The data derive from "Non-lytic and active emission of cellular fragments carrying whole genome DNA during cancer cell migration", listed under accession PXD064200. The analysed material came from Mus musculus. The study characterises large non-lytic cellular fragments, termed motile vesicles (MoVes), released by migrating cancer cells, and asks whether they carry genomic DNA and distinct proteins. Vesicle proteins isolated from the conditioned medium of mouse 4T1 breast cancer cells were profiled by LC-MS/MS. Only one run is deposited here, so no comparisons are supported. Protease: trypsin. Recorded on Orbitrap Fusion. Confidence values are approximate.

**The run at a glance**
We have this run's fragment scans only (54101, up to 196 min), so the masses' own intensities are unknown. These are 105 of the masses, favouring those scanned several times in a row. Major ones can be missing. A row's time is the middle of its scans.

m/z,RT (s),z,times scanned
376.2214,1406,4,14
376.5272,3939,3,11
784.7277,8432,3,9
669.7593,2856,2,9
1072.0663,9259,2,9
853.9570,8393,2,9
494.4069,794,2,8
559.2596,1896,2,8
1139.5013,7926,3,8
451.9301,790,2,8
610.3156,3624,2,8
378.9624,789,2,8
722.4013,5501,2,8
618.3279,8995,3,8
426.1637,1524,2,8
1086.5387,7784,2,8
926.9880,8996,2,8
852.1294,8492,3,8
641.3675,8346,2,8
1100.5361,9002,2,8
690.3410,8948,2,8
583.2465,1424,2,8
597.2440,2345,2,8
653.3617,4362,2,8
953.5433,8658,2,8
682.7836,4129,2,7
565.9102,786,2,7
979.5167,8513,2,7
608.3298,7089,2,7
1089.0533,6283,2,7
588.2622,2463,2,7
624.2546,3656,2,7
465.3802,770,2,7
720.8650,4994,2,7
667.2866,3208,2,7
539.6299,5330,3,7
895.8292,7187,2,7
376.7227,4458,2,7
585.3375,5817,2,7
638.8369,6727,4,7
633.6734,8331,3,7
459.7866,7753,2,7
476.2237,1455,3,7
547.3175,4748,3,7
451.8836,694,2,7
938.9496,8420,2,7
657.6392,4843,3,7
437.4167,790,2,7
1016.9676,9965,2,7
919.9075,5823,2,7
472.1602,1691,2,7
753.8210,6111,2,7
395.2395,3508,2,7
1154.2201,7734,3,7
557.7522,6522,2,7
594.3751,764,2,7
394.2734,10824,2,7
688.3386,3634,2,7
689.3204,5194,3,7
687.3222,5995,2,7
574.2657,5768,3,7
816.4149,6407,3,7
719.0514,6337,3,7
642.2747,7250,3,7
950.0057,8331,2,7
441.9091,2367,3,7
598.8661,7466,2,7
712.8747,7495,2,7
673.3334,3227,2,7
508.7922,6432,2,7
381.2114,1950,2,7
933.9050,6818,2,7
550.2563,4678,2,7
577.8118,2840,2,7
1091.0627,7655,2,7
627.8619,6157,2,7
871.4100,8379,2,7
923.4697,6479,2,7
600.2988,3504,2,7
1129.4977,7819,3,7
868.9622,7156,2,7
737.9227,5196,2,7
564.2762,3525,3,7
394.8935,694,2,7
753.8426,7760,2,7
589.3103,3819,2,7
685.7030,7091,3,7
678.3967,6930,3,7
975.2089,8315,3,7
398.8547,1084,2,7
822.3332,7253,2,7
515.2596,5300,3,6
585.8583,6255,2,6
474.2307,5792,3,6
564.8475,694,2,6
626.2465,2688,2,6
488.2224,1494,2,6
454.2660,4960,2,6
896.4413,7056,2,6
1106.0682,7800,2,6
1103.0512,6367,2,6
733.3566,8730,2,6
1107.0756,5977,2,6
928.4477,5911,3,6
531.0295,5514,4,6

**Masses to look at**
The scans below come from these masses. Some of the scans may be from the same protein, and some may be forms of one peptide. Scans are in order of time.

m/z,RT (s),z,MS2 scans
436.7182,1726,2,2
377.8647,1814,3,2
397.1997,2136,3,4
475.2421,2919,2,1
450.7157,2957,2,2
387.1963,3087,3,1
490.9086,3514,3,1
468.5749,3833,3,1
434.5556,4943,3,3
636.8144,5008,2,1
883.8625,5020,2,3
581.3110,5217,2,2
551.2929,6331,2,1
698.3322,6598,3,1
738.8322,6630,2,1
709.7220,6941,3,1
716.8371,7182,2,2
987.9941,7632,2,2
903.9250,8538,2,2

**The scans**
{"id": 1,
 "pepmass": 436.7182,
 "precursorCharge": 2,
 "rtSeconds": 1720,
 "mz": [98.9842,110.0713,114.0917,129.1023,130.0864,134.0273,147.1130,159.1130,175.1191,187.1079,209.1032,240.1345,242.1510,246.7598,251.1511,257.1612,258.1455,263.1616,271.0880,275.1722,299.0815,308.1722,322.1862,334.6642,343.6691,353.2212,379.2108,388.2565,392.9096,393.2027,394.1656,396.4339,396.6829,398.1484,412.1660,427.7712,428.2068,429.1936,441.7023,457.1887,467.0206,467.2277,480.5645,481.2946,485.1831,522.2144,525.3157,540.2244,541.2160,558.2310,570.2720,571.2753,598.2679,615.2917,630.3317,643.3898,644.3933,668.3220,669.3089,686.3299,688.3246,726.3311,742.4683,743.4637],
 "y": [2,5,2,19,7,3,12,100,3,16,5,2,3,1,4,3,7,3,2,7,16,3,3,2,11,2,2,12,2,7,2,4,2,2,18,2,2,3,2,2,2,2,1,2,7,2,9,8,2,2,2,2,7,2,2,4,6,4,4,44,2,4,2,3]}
Annotation:
| m/z | ion |
|---|---|
| 147.1130 | y1 +K |
| 275.1722 | y2 +Q |
| 388.2565 | y3 +L |
| 525.3157 | y4 +H |
| 263.1616 | y4^2 |
| 686.3299 | y5 +C(+58.01) |
| 343.6691 | y5^2 |
| 393.2027 | y6^2 +V |
| 187.1079 | b2 +SV |
| 485.1831 | b4 +C(+58.01)H |
| 598.2679 | b5 +L |
| 726.3311 | b6 +Q |
| 129.1023 | y1-H2O |
| 130.0864 | y1-NH3 |
| 257.1612 | y2-H2O |
| 258.1455 | y2-NH3 |
| 669.3089 | y5-NH3 |
| 159.1130 | a2 |
| 457.1887 | a4 |
| 570.2720 | a5 |
| 428.2068 | prec-NH3^2 |
| 242.1510 | int(LQ) |
| 251.1511 | int(HL) |
| 271.0880 | int(C(+58.01)H-CO) |
| 299.0815 | int(C(+58.01)H) |
| 379.2108 | int(HLQ) |
| 398.1484 | int(VC(+58.01)H) |
| 412.1660 | int(C(+58.01)HL) |
| 540.2244 | int(C(+58.01)HLQ) |
| 110.0713 | imm. H |
Interpretation: SVC(+58.01)HLQK
Match probability: 0.99
Runners-up: none

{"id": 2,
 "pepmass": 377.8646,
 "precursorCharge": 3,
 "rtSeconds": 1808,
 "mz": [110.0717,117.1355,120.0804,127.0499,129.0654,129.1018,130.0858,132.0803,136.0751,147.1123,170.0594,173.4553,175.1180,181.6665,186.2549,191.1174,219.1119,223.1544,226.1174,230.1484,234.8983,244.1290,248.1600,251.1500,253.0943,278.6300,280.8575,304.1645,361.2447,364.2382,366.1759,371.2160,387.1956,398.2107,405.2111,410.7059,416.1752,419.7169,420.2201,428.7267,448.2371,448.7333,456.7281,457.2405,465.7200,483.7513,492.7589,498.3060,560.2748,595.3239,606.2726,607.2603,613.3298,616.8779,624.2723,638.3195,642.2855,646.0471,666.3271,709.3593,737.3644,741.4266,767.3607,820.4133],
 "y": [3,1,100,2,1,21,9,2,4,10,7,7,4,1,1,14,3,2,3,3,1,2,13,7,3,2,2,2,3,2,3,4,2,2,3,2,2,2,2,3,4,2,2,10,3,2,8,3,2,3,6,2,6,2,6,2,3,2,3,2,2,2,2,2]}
Annotation:
| m/z | ion |
|---|---|
| 147.1123 | y1 +K |
| 248.1600 | y2 +T |
| 361.2447 | y3 +L |
| 498.3060 | y4 +H |
| 613.3298 | y5 +D |
| 741.4266 | y6 +K |
| 371.2160 | y6^2 |
| 428.7267 | y7^2 +D |
| 457.2405 | y8^2 +G |
| 492.7589 | y9^2 +A |
| 219.1119 | b2 +FA |
| 129.1018 | y1-H2O |
| 130.0858 | y1-NH3 |
| 230.1484 | y2-H2O |
| 595.3239 | y5-H2O |
| 420.2201 | y7-NH3^2 |
| 448.2371 | y8-H2O^2 |
| 483.7513 | y9-H2O^2 |
| 191.1174 | a2 |
| 129.0654 | int(AG) |
| 223.1544 | int(HL-CO) |
| 244.1290 | int(DK) |
| 251.1500 | int(HL) |
| 253.0943 | int(DH) |
| 366.1759 | int(DHL) |
| 416.1752 | int(GDKD) |
| 110.0717 | imm. H |
| 120.0804 | imm. F |
Interpretation: FAGDKDHLTK
Match probability: 0.99
Runners-up: none

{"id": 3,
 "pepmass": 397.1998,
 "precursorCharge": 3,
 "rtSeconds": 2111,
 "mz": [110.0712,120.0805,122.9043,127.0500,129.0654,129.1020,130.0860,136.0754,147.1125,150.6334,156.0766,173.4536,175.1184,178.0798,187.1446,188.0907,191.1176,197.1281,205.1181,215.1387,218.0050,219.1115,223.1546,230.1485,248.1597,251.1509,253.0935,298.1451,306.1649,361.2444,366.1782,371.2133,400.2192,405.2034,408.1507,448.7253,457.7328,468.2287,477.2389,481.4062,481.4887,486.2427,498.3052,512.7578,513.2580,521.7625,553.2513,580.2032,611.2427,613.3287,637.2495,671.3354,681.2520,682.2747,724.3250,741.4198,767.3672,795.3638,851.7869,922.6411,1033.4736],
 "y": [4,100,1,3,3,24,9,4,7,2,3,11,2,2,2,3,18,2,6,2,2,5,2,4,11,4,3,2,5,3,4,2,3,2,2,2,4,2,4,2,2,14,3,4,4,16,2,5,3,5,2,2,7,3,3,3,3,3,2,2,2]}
Against scan 2, the neutral mass is about 58.01 Da heavier. The peaks in common include that scan's b2, y1, y2, y3, y4 and y5. Moved by the same mass, divided by the ion's charge: that scan's y6^2 to 400.2192, y7^2 to 457.7328, y8^2 to 486.2427, y9^2 to 521.7625.
Annotation:
| m/z | ion |
|---|---|
| 147.1125 | y1 +K |
| 248.1597 | y2 +T |
| 361.2444 | y3 +L |
| 498.3052 | y4 +H |
| 613.3287 | y5 +D |
| 400.2192 | y6^2 +K(+58.01) |
| 457.7328 | y7^2 +D |
| 486.2427 | y8^2 +G |
| 521.7625 | y9^2 +A |
| 219.1115 | b2 +FA |
| 129.1020 | y1-H2O |
| 130.0860 | y1-NH3 |
| 230.1485 | y2-H2O |
| 448.7253 | y7-H2O^2 |
| 477.2389 | y8-H2O^2 |
| 512.7578 | y9-H2O^2 |
| 191.1176 | a2 |
| 129.0654 | int(AG) |
| 187.1446 | int(LT-CO) |
| 197.1281 | int(LT-H2O) |
| 215.1387 | int(LT) |
| 223.1546 | int(HL-CO) |
| 251.1509 | int(HL) |
| 253.0935 | int(DH) |
| 366.1782 | int(DHL) |
| 110.0712 | imm. H |
| 120.0805 | imm. F |
| 513.2580 | y9-H2O^2 isotope |
Interpretation: FAGDK(+58.01)DHLTK
Match probability: 0.70
Runners-up: none

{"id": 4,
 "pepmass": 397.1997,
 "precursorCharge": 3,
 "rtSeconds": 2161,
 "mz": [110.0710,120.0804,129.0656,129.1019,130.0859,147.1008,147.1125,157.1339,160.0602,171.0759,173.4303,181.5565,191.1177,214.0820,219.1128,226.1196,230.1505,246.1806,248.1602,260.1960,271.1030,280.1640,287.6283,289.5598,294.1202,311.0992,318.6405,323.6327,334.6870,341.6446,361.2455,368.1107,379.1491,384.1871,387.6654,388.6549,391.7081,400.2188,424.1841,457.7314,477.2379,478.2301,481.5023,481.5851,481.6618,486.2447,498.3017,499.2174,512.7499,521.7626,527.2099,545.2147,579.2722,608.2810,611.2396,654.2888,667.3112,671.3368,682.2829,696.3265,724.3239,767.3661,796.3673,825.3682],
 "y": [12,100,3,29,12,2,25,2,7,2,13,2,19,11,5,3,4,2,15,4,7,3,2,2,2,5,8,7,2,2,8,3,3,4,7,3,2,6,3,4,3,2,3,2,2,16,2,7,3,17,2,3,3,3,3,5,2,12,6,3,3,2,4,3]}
Annotation:
| m/z | ion |
|---|---|
| 147.1125 | y1 +K |
| 248.1602 | y2 +T |
| 361.2455 | y3 +L |
| 498.3017 | y4 +H |
| 400.2188 | y6^2 +K(+58.01)D |
| 457.7314 | y7^2 +D |
| 486.2447 | y8^2 +G |
| 521.7626 | y9^2 +A |
| 219.1128 | b2 +FA |
| 129.1019 | y1-H2O |
| 130.0859 | y1-NH3 |
| 230.1505 | y2-H2O |
| 391.7081 | y6-NH3^2 |
| 477.2379 | y8-H2O^2 |
| 512.7499 | y9-H2O^2 |
| 191.1177 | a2 |
| 129.0656 | int(AG) |
| 110.0710 | imm. H |
| 120.0804 | imm. F |
Interpretation: FAGDK(+58.01)DHLTK
Match probability: 0.35
Runners-up: none

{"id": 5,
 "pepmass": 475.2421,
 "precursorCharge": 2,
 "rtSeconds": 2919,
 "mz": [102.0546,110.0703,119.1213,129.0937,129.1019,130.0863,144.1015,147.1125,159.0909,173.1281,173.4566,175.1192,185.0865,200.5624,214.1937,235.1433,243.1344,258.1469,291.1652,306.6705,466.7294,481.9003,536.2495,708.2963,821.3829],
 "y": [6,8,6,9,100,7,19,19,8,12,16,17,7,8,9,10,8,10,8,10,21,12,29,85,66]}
Annotation:
| m/z | ion |
|---|---|
| 175.1192 | y1 +R |
| 536.2495 | y4 +C(+58.01)IS |
| 708.2963 | y6 +GD |
| 821.3829 | y7 +L |
| 214.1937 | a2 |
| 466.7294 | prec-NH3^2 |
Interpretation: KLGDC(+58.01)ISR
Match probability: 0.98
Runners-up: none

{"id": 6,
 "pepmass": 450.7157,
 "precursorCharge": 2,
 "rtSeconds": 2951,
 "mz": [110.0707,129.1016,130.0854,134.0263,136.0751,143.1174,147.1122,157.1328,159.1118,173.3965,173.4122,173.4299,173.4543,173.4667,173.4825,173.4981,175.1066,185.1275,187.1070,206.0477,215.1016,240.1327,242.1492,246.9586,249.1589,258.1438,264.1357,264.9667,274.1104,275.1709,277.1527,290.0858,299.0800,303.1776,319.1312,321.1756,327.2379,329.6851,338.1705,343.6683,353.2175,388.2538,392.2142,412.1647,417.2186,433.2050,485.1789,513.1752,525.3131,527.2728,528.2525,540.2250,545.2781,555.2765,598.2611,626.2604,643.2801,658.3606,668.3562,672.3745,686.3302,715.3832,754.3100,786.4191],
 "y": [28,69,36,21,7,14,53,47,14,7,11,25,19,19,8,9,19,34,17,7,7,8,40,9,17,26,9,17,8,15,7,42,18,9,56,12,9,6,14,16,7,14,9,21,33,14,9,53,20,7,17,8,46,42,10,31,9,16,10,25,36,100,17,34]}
Against scan 1, this peptide measures about 28.00 Da heavier. Recurring here: that scan's y1, y2, y3, y4, y5 and y5^2. Moved by the same mass: that scan's b2 to 215.1016, b4 to 513.1752, b5 to 626.2604, b6 to 754.3100.
Annotation:
| m/z | ion |
|---|---|
| 147.1122 | y1 +K |
| 275.1709 | y2 +Q |
| 388.2538 | y3 +L |
| 525.3131 | y4 +H |
| 686.3302 | y5 +C(+58.01) |
| 343.6683 | y5^2 |
| 215.1016 | b2 +S(+27.99)V |
| 513.1752 | b4 +C(+58.01)H |
| 626.2604 | b5 +L |
| 754.3100 | b6 +Q |
| 129.1016 | y1-H2O |
| 130.0854 | y1-NH3 |
| 258.1438 | y2-NH3 |
| 187.1070 | a2 |
| 485.1789 | a4 |
| 598.2611 | a5 |
| 412.1647 | int(C(+58.01)HL) |
| 540.2250 | int(C(+58.01)HLQ) |
| 110.0707 | imm. H |
Interpretation: S(+27.99)VC(+58.01)HLQK
Match probability: 0.55
Runners-up: (+27.99)-SVC(+58.01)HLQK, probability 0.35

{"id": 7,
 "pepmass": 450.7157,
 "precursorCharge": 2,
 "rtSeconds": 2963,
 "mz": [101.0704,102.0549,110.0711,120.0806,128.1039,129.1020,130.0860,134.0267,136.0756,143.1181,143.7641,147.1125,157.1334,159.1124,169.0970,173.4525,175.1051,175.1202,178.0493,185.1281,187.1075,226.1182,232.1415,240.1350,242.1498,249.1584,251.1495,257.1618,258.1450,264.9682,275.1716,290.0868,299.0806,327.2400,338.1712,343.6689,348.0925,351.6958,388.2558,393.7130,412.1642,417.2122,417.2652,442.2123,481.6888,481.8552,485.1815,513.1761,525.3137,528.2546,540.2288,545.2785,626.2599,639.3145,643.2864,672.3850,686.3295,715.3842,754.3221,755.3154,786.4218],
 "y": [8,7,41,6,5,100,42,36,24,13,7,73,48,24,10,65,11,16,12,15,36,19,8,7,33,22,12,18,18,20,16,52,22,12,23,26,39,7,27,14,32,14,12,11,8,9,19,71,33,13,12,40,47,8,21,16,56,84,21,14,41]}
Compared with scan 1, the neutral mass is about 28.00 Da heavier. Recurring here: scan 1's y1, y2, y3, y4, y5 and y5^2. Moved by the same mass: scan 1's b4 to 513.1761, b5 to 626.2599, b6 to 754.3221.
Annotation:
| m/z | ion |
|---|---|
| 147.1125 | y1 +K |
| 275.1716 | y2 +Q |
| 388.2558 | y3 +L |
| 525.3137 | y4 +H |
| 686.3295 | y5 +C(+58.01) |
| 343.6689 | y5^2 |
| 513.1761 | b4 |
| 626.2599 | b5 +L |
| 754.3221 | b6 +Q |
| 129.1020 | y1-H2O |
| 130.0860 | y1-NH3 |
| 257.1618 | y2-H2O |
| 258.1450 | y2-NH3 |
| 187.1075 | a2 |
| 485.1815 | a4 |
| 412.1642 | int(C(+58.01)HL) |
| 101.0704 | imm. Q |
| 110.0711 | imm. H |
Interpretation: (+27.99)-SVC(+58.01)HLQK
Match probability: 0.50
Runners-up: S(+27.99)VC(+58.01)HLQK, probability 0.35

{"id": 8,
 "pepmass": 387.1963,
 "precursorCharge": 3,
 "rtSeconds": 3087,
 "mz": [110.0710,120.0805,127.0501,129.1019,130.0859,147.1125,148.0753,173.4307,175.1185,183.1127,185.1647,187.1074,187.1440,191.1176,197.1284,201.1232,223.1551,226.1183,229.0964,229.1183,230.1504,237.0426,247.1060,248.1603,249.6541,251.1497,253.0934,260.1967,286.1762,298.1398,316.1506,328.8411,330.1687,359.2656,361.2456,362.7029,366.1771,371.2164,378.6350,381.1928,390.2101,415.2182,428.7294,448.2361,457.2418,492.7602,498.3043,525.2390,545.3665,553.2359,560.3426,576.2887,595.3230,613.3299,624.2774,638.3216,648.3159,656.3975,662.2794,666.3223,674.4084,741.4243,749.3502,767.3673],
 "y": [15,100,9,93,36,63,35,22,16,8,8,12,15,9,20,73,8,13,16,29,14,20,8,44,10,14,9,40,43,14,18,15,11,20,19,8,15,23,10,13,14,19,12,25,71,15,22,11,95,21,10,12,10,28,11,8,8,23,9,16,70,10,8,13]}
Against scan 2, this peptide measures about 28.00 Da heavier. Recurring here: that scan's y3, y4, y5, y6, y6^2, y7^2, y8^2 and y9^2. Shifted by that mass: scan 2's b2 to 247.1060.
Annotation:
| m/z | ion |
|---|---|
| 147.1125 | y1 +K |
| 248.1603 | y2 +T |
| 361.2456 | y3 +L |
| 498.3043 | y4 +H |
| 249.6541 | y4^2 |
| 613.3299 | y5 +D |
| 741.4243 | y6 +K |
| 371.2164 | y6^2 |
| 428.7294 | y7^2 +D |
| 457.2418 | y8^2 +G |
| 492.7602 | y9^2 +A |
| 328.8411 | y9^3 |
| 247.1060 | b2 +(+27.99)-FA |
| 662.2794 | b6 |
| 129.1019 | y1-H2O |
| 130.0859 | y1-NH3 |
| 230.1504 | y2-H2O |
| 595.3230 | y5-H2O |
| 362.7029 | y6-NH3^2 |
| 448.2361 | y8-H2O^2 |
| 229.0964 | b2-H2O |
| 148.0753 | a1 |
| 381.1928 | prec-H2O^3 |
| 223.1551 | int(HL-CO) |
| 251.1497 | int(HL) |
| 253.0934 | int(DH) |
| 366.1771 | int(DHL) |
| 110.0710 | imm. H |
| 120.0805 | imm. F |
Interpretation: (+27.99)-FAGDKDHLTK
Match probability: 0.85
Runners-up: none

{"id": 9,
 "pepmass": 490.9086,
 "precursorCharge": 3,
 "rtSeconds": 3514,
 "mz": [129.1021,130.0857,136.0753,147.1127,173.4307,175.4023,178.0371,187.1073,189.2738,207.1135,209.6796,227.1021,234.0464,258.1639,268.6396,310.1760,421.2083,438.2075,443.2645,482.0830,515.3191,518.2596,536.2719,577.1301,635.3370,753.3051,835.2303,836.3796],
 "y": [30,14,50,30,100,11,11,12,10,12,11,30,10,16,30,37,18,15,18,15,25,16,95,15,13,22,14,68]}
Annotation:
| m/z | ion |
|---|---|
| 147.1127 | y1 +K |
| 310.1760 | y2 +Y |
| 536.2719 | y4 +PE |
| 268.6396 | y4^2 |
| 635.3370 | y5 +V |
| 443.2645 | b4 |
| 836.3796 | b7 +YDD |
| 129.1021 | y1-H2O |
| 130.0857 | y1-NH3 |
| 421.2083 | y3-H2O |
| 518.2596 | y4-H2O |
| 187.1073 | int(SV) |
| 227.1021 | int(PE) |
| 136.0753 | imm. Y |
Interpretation: KSVQYDDVPEYK
Match probability: 0.90
Runners-up: none

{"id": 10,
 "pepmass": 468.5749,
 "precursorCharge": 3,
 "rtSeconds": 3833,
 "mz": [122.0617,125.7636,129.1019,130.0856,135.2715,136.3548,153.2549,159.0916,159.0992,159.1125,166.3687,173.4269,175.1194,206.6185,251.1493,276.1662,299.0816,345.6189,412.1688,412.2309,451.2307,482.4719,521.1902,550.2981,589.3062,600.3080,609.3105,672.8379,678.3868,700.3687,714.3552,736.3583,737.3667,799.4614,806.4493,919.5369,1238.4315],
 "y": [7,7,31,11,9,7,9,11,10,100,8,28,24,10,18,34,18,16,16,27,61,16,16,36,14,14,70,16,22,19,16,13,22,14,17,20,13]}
Against scan 1, the neutral mass is about 531.28 Da heavier. Moved by the same mass, divided by the ion's charge: scan 1's y1 to 678.3868 (y5 here), y2 to 806.4493 (y6 here), y3 to 919.5369 (y7 here), y5^2 to 609.3105 (y9^2 here).
Annotation:
| m/z | ion |
|---|---|
| 175.1194 | y1 +R |
| 451.2307 | y3 +FE |
| 550.2981 | y4 +V |
| 678.3868 | y5 +K |
| 806.4493 | y6 +Q |
| 919.5369 | y7 +L |
| 609.3105 | y9^2 +C(+58.01)H |
| 600.3080 | y9-H2O^2 |
| 159.1125 | a2 |
| 251.1493 | int(HL) |
| 299.0816 | int(C(+58.01)H) |
| 412.1688 | int(C(+58.01)HL) |
Interpretation: SVC(+58.01)HLQKVFER
Match probability: 0.99
Runners-up: none

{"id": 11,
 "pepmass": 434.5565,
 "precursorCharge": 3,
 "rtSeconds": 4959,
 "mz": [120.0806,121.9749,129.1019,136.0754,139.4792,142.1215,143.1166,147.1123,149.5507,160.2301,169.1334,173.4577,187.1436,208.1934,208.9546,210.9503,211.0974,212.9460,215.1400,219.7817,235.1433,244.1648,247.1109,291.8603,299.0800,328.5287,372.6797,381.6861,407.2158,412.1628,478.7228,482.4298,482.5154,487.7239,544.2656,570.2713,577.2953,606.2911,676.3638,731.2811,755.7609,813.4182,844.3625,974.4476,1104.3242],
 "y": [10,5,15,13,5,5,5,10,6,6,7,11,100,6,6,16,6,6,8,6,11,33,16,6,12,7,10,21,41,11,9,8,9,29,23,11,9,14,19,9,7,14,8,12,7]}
Annotation:
| m/z | ion |
|---|---|
| 147.1123 | y1 +K |
| 244.1648 | y2 +P |
| 577.2953 | y5 +EGF |
| 676.3638 | y6 +V |
| 813.4182 | y7 +H |
| 407.2158 | y7^2 |
| 974.4476 | y8 +C(+58.01) |
| 487.7239 | y8^2 |
| 544.2656 | y9^2 +I |
| 215.1400 | b2 +TI |
| 129.1019 | y1-H2O |
| 478.7228 | y8-H2O^2 |
| 187.1436 | a2 |
| 299.0800 | int(C(+58.01)H) |
| 412.1628 | int(IC(+58.01)H) |
| 120.0806 | imm. F |
Interpretation: TIIC(+58.01)HVEGFPK
Match probability: 0.99
Runners-up: none

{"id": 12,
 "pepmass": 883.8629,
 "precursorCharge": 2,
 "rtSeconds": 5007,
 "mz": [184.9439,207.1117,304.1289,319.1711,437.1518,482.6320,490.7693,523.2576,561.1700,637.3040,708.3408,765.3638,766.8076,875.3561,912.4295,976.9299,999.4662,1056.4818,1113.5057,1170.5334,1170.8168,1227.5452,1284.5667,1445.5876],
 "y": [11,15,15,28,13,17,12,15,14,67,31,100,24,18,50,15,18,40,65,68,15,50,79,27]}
Annotation:
| m/z | ion |
|---|---|
| 319.1711 | y3 +GSR |
| 523.2576 | y5 +GF |
| 637.3040 | y7 +GG |
| 708.3408 | y8 +A |
| 765.3638 | y9 +G |
| 912.4295 | y10 +F |
| 999.4662 | y11 +S |
| 1056.4818 | y12 +G |
| 1113.5057 | y13 +G |
| 1170.5334 | y14 +G |
| 1227.5452 | y15 +G |
| 1284.5667 | y16 +G |
| 1445.5876 | y17 +C(+58.01) |
| 766.8076 | y18^2 +S |
| 304.1289 | b3-H2O |
| 207.1117 | a2 |
| 875.3561 | prec-NH3^2 |
Interpretation: FSSC(+58.01)GGGGGSFGAGGGFGSR
Match probability: 0.99
Runners-up: none

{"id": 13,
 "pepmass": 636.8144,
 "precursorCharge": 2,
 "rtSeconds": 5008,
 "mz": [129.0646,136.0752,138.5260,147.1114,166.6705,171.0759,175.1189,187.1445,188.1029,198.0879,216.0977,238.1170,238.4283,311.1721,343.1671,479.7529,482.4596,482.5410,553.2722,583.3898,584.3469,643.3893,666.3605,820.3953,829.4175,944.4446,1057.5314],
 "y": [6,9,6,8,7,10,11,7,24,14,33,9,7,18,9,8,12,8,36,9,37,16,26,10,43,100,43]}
Annotation:
| m/z | ion |
|---|---|
| 175.1189 | y1 +R |
| 553.2722 | y4 +YNT |
| 666.3605 | y5 +I |
| 829.4175 | y6 +Y |
| 944.4446 | y7 +D |
| 1057.5314 | y8 +I |
| 216.0977 | b2 +NT |
| 198.0879 | b2-H2O |
| 311.1721 | b3-H2O |
| 188.1029 | a2 |
| 136.0752 | imm. Y |
Interpretation: NTIDYIYNTR
Match probability: 0.99
Runners-up: none

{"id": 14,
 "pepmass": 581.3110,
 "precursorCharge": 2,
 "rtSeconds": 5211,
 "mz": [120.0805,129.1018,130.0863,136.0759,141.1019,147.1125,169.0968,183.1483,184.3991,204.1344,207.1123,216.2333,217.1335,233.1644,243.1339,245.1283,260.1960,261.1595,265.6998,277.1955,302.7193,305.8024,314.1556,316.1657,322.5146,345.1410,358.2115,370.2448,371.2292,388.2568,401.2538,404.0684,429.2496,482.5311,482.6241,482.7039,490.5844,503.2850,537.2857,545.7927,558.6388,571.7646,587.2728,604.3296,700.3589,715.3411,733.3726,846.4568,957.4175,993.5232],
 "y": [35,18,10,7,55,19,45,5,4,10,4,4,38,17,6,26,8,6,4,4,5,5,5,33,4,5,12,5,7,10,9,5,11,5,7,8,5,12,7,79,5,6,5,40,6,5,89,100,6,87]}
Annotation:
| m/z | ion |
|---|---|
| 147.1125 | y1 +K |
| 260.1960 | y2 +L |
| 388.2568 | y3 +Q |
| 503.2850 | y4 +D |
| 604.3296 | y5 +T |
| 733.3726 | y6 +E |
| 846.4568 | y7 +L |
| 993.5232 | y8 +F |
| 545.7927 | y9^2 +P |
| 169.0968 | b2 +AP |
| 316.1657 | b3 +F |
| 429.2496 | b4 +L |
| 129.1018 | y1-H2O |
| 130.0863 | y1-NH3 |
| 370.2448 | y3-H2O |
| 371.2292 | y3-NH3 |
| 141.1019 | a2 |
| 401.2538 | a4 |
| 217.1335 | int(PF-CO) |
| 233.1644 | int(FL-CO) |
| 243.1339 | int(LE) |
| 245.1283 | int(PF) |
| 261.1595 | int(FL) |
| 345.1410 | int(TDQ) |
| 358.2115 | int(PFL) |
| 120.0805 | imm. F |
Interpretation: APFLETDQLK
Match probability: 0.99
Runners-up: none

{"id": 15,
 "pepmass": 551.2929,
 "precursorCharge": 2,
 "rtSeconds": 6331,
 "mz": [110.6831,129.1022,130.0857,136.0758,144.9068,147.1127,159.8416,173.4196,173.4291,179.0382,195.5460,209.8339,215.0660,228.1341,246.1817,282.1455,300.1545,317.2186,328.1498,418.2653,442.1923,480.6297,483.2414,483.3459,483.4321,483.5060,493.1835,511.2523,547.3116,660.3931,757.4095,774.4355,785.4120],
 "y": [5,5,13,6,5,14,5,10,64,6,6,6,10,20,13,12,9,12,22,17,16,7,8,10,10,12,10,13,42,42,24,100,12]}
Annotation:
| m/z | ion |
|---|---|
| 147.1127 | y1 +K |
| 246.1817 | y2 +V |
| 317.2186 | y3 +A |
| 418.2653 | y4 +T |
| 547.3116 | y5 +E |
| 660.3931 | y6 +I |
| 774.4355 | y7 +N |
| 215.0660 | b2 +(+27.99)-DA |
| 328.1498 | b3 +L |
| 442.1923 | b4 +N |
| 129.1022 | y1-H2O |
| 130.0857 | y1-NH3 |
| 757.4095 | y7-NH3 |
| 300.1545 | a3 |
| 228.1341 | int(LN) |
Interpretation: (+27.99)-DALNIETAVK
Match probability: 0.90
Runners-up: none

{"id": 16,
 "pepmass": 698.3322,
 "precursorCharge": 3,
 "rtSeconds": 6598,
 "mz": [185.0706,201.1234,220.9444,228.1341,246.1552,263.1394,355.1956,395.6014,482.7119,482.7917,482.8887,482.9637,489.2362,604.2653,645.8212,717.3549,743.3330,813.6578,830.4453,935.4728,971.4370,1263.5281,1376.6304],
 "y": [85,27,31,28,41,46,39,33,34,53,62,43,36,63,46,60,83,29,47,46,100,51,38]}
Annotation:
| m/z | ion |
|---|---|
| 246.1552 | y2 +AR |
| 489.2362 | y4 +QD |
| 604.2653 | y5 +D |
| 717.3549 | y6 +I |
| 830.4453 | y7 +L |
| 743.3330 | b7 |
| 971.4370 | b9 +ID |
| 1263.5281 | b11 +YE |
| 1376.6304 | b12 +L |
Interpretation: RAEDGS(+27.99)VIDYELIDQDAR
Match probability: 0.30
Runners-up: none

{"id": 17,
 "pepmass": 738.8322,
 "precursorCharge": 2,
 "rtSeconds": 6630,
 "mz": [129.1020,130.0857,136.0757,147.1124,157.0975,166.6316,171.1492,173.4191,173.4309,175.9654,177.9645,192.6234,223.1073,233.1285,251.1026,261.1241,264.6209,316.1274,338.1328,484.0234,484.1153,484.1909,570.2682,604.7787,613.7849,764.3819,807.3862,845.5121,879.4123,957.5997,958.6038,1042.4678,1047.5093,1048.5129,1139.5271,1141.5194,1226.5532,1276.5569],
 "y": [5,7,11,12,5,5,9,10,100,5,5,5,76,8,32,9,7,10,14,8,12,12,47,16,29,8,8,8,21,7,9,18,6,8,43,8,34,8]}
Annotation:
| m/z | ion |
|---|---|
| 147.1124 | y1 +K |
| 764.3819 | y6 |
| 879.4123 | y7 +D |
| 1042.4678 | y8 +Y |
| 1139.5271 | y9 +P |
| 570.2682 | y9^2 |
| 1226.5532 | y10 +S |
| 613.7849 | y10^2 |
| 251.1026 | b2 +SY |
| 338.1328 | b3 +S |
| 129.1020 | y1-H2O |
| 130.0857 | y1-NH3 |
| 604.7787 | y10-H2O^2 |
| 223.1073 | a2 |
| 233.1285 | int(PY-CO) |
| 261.1241 | int(PY) |
| 136.0757 | imm. Y |
Interpretation: SYSPYDM(+15.99)LES(+27.99)IK
Match probability: 0.85
Runners-up: none

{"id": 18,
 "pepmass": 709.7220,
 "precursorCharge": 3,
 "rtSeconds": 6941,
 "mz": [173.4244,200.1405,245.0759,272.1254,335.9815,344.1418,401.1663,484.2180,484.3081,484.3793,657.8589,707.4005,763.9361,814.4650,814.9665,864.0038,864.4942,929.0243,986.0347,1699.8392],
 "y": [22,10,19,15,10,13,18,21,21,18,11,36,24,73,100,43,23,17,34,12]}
Annotation:
| m/z | ion |
|---|---|
| 657.8589 | y11^2 |
| 707.4005 | y12^2 +V |
| 763.9361 | y13^2 +I |
| 814.4650 | y14^2 +T |
| 864.0038 | y15^2 +V |
| 986.0347 | y17^2 +DE |
| 272.1254 | b3 +GVD |
| 401.1663 | b4 +E |
| 245.0759 | int(DE) |
| 814.9665 | y14^2 isotope |
Interpretation: GVDEVTIVNILTNRSNVQR
Match probability: 0.90
Runners-up: none

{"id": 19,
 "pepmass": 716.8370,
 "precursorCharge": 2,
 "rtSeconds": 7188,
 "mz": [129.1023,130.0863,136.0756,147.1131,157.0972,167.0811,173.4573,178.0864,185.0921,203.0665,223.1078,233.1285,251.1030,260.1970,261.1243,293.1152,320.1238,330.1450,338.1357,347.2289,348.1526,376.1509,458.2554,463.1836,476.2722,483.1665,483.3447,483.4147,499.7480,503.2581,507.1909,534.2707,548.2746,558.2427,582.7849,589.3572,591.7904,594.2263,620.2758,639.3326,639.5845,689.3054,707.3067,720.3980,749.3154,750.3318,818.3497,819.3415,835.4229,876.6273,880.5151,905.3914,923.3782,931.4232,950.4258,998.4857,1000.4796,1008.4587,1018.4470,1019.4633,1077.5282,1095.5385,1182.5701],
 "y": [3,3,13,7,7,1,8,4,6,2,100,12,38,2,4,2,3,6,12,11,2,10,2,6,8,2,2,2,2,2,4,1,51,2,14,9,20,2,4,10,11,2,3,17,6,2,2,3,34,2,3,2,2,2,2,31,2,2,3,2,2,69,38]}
Relative to scan 17, the neutral mass is about 43.99 Da lighter. The peaks in common include scan 17's b2, b3 and y1. Shifted by that mass, divided by the ion's charge: scan 17's y6 to 720.3980, y7 to 835.4229, y8 to 998.4857, y9 to 1095.5385, y9^2 to 548.2746.
Annotation:
| m/z | ion |
|---|---|
| 147.1131 | y1 +K |
| 260.1970 | y2 +I |
| 347.2289 | y3 +S |
| 476.2722 | y4 +E |
| 589.3572 | y5 +L |
| 720.3980 | y6 +M |
| 835.4229 | y7 +D |
| 998.4857 | y8 +Y |
| 499.7480 | y8^2 |
| 1095.5385 | y9 +P |
| 548.2746 | y9^2 |
| 1182.5701 | y10 +S |
| 591.7904 | y10^2 |
| 251.1030 | b2 +SY |
| 338.1357 | b3 +S |
| 129.1023 | y1-H2O |
| 130.0863 | y1-NH3 |
| 1077.5282 | y9-H2O |
| 582.7849 | y10-H2O^2 |
| 320.1238 | b3-H2O |
| 223.1078 | a2 |
| 157.0972 | int(SP-CO) |
| 167.0811 | int(SP-H2O) |
| 185.0921 | int(SP) |
| 233.1285 | int(PY-CO) |
| 261.1243 | int(PY) |
| 376.1509 | int(PYD) |
| 463.1836 | int(SPYD) |
| 507.1909 | int(PYDM) |
| 620.2758 | int(PYDML) |
| 749.3154 | int(PYDMLE) |
| 136.0756 | imm. Y |
Interpretation: SYSPYDMLESIK
Match probability: 0.99
Runners-up: none

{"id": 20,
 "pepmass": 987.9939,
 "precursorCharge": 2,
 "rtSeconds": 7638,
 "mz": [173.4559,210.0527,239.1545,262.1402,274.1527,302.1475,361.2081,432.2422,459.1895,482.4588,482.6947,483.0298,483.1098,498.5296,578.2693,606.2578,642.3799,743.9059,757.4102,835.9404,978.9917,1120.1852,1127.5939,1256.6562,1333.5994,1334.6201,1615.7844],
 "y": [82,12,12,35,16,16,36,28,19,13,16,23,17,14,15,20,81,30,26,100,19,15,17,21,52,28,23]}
Annotation:
| m/z | ion |
|---|---|
| 262.1402 | y2 +DK |
| 361.2081 | y3 +V |
| 432.2422 | y4 +A |
| 642.3799 | y6 +PL |
| 757.4102 | y7 +D |
| 1127.5939 | y10 +NQK |
| 1256.6562 | y11 +E |
| 835.9404 | y15^2 |
| 459.1895 | b4 |
| 606.2578 | b5 +F |
| 1333.5994 | b11 |
| 978.9917 | prec-H2O^2 |
| 302.1475 | int(FPG) |
Interpretation: (+27.99)-EFPGFLENQKDPLAVDK
Match probability: 0.85
Runners-up: none

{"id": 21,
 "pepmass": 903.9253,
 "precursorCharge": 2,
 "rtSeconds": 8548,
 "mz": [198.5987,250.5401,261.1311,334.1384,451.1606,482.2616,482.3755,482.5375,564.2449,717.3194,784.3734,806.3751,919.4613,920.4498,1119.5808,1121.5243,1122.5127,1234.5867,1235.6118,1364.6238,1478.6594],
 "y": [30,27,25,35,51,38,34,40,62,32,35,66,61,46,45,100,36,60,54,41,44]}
Annotation:
| m/z | ion |
|---|---|
| 451.1606 | y3 +C(+58.01)S(+27.99)R |
| 564.2449 | y4 +I |
| 806.3751 | y6 +EI |
| 919.4613 | y7 +I |
| 1119.5808 | y9 +SL |
| 1234.5867 | y10 +D |
| 1478.6594 | y12 +DE |
Interpretation: GLGTDEDSLIEIIC(+58.01)S(+27.99)R
Match probability: 0.40
Runners-up: none

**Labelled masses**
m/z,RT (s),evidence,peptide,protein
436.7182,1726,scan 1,SVC(+58.01)HLQK,Anxa2
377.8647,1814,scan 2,FAGDKDHLTK,S100a10
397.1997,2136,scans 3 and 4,FAGDK(+58.01)DHLTK (uncertain),"S100a10, if the peptide is right"
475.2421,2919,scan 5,KLGDC(+58.01)ISR,Alcam
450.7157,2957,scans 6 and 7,S(+27.99)VC(+58.01)HLQK (site uncertain),Anxa2
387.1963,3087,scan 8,(+27.99)-FAGDKDHLTK,S100a10
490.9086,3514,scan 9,KSVQYDDVPEYK,Alcam
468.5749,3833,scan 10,SVC(+58.01)HLQKVFER,Anxa2
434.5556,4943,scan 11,TIIC(+58.01)HVEGFPK,Alcam
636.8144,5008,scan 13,NTIDYIYNTR,Adgrl2
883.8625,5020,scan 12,FSSC(+58.01)GGGGGSFGAGGGFGSR,"KRT1 of Homo sapiens (or a close relative), a contaminant"
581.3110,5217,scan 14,APFLETDQLK,Alcam
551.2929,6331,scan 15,(+27.99)-DALNIETAVK,Anxa2
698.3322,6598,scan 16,RAEDGS(+27.99)VIDYELIDQDAR (only a guess),"Anxa2, if the peptide is right"
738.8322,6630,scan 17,SYSPYDM(+15.99)LES(+27.99)IK,Anxa2
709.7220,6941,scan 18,GVDEVTIVNILTNRSNVQR,Anxa2
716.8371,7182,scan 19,SYSPYDMLESIK,Anxa2
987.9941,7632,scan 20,(+27.99)-EFPGFLENQKDPLAVDK,S100a10
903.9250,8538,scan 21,GLGTDEDSLIEIIC(+58.01)S(+27.99)R (only a guess),"Anxa2, if the peptide is right"

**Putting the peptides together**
- Scans 1, 6, 7, 10, 15, 17, 18 and 19: 5 peptides of Annexin A2 (Anxa2, P07356). These scans cover residues 38-47, 50-68, 221-231 and 234-245 of its 339 residues. Scans 16 and 21 may belong here too.
- Scans 2, 8 and 20: 2 peptides of Protein S100-A10 (S100a10, P08207). These scans cover residues 19-28 and 38-54 of its 97 residues. Scans 3 and 4 may belong here too.
- Scans 5, 9, 11 and 14: 4 peptides of CD166 antigen (Alcam, Q61490). These scans cover residues 76-87, 143-160 and 432-442 of its 583 residues.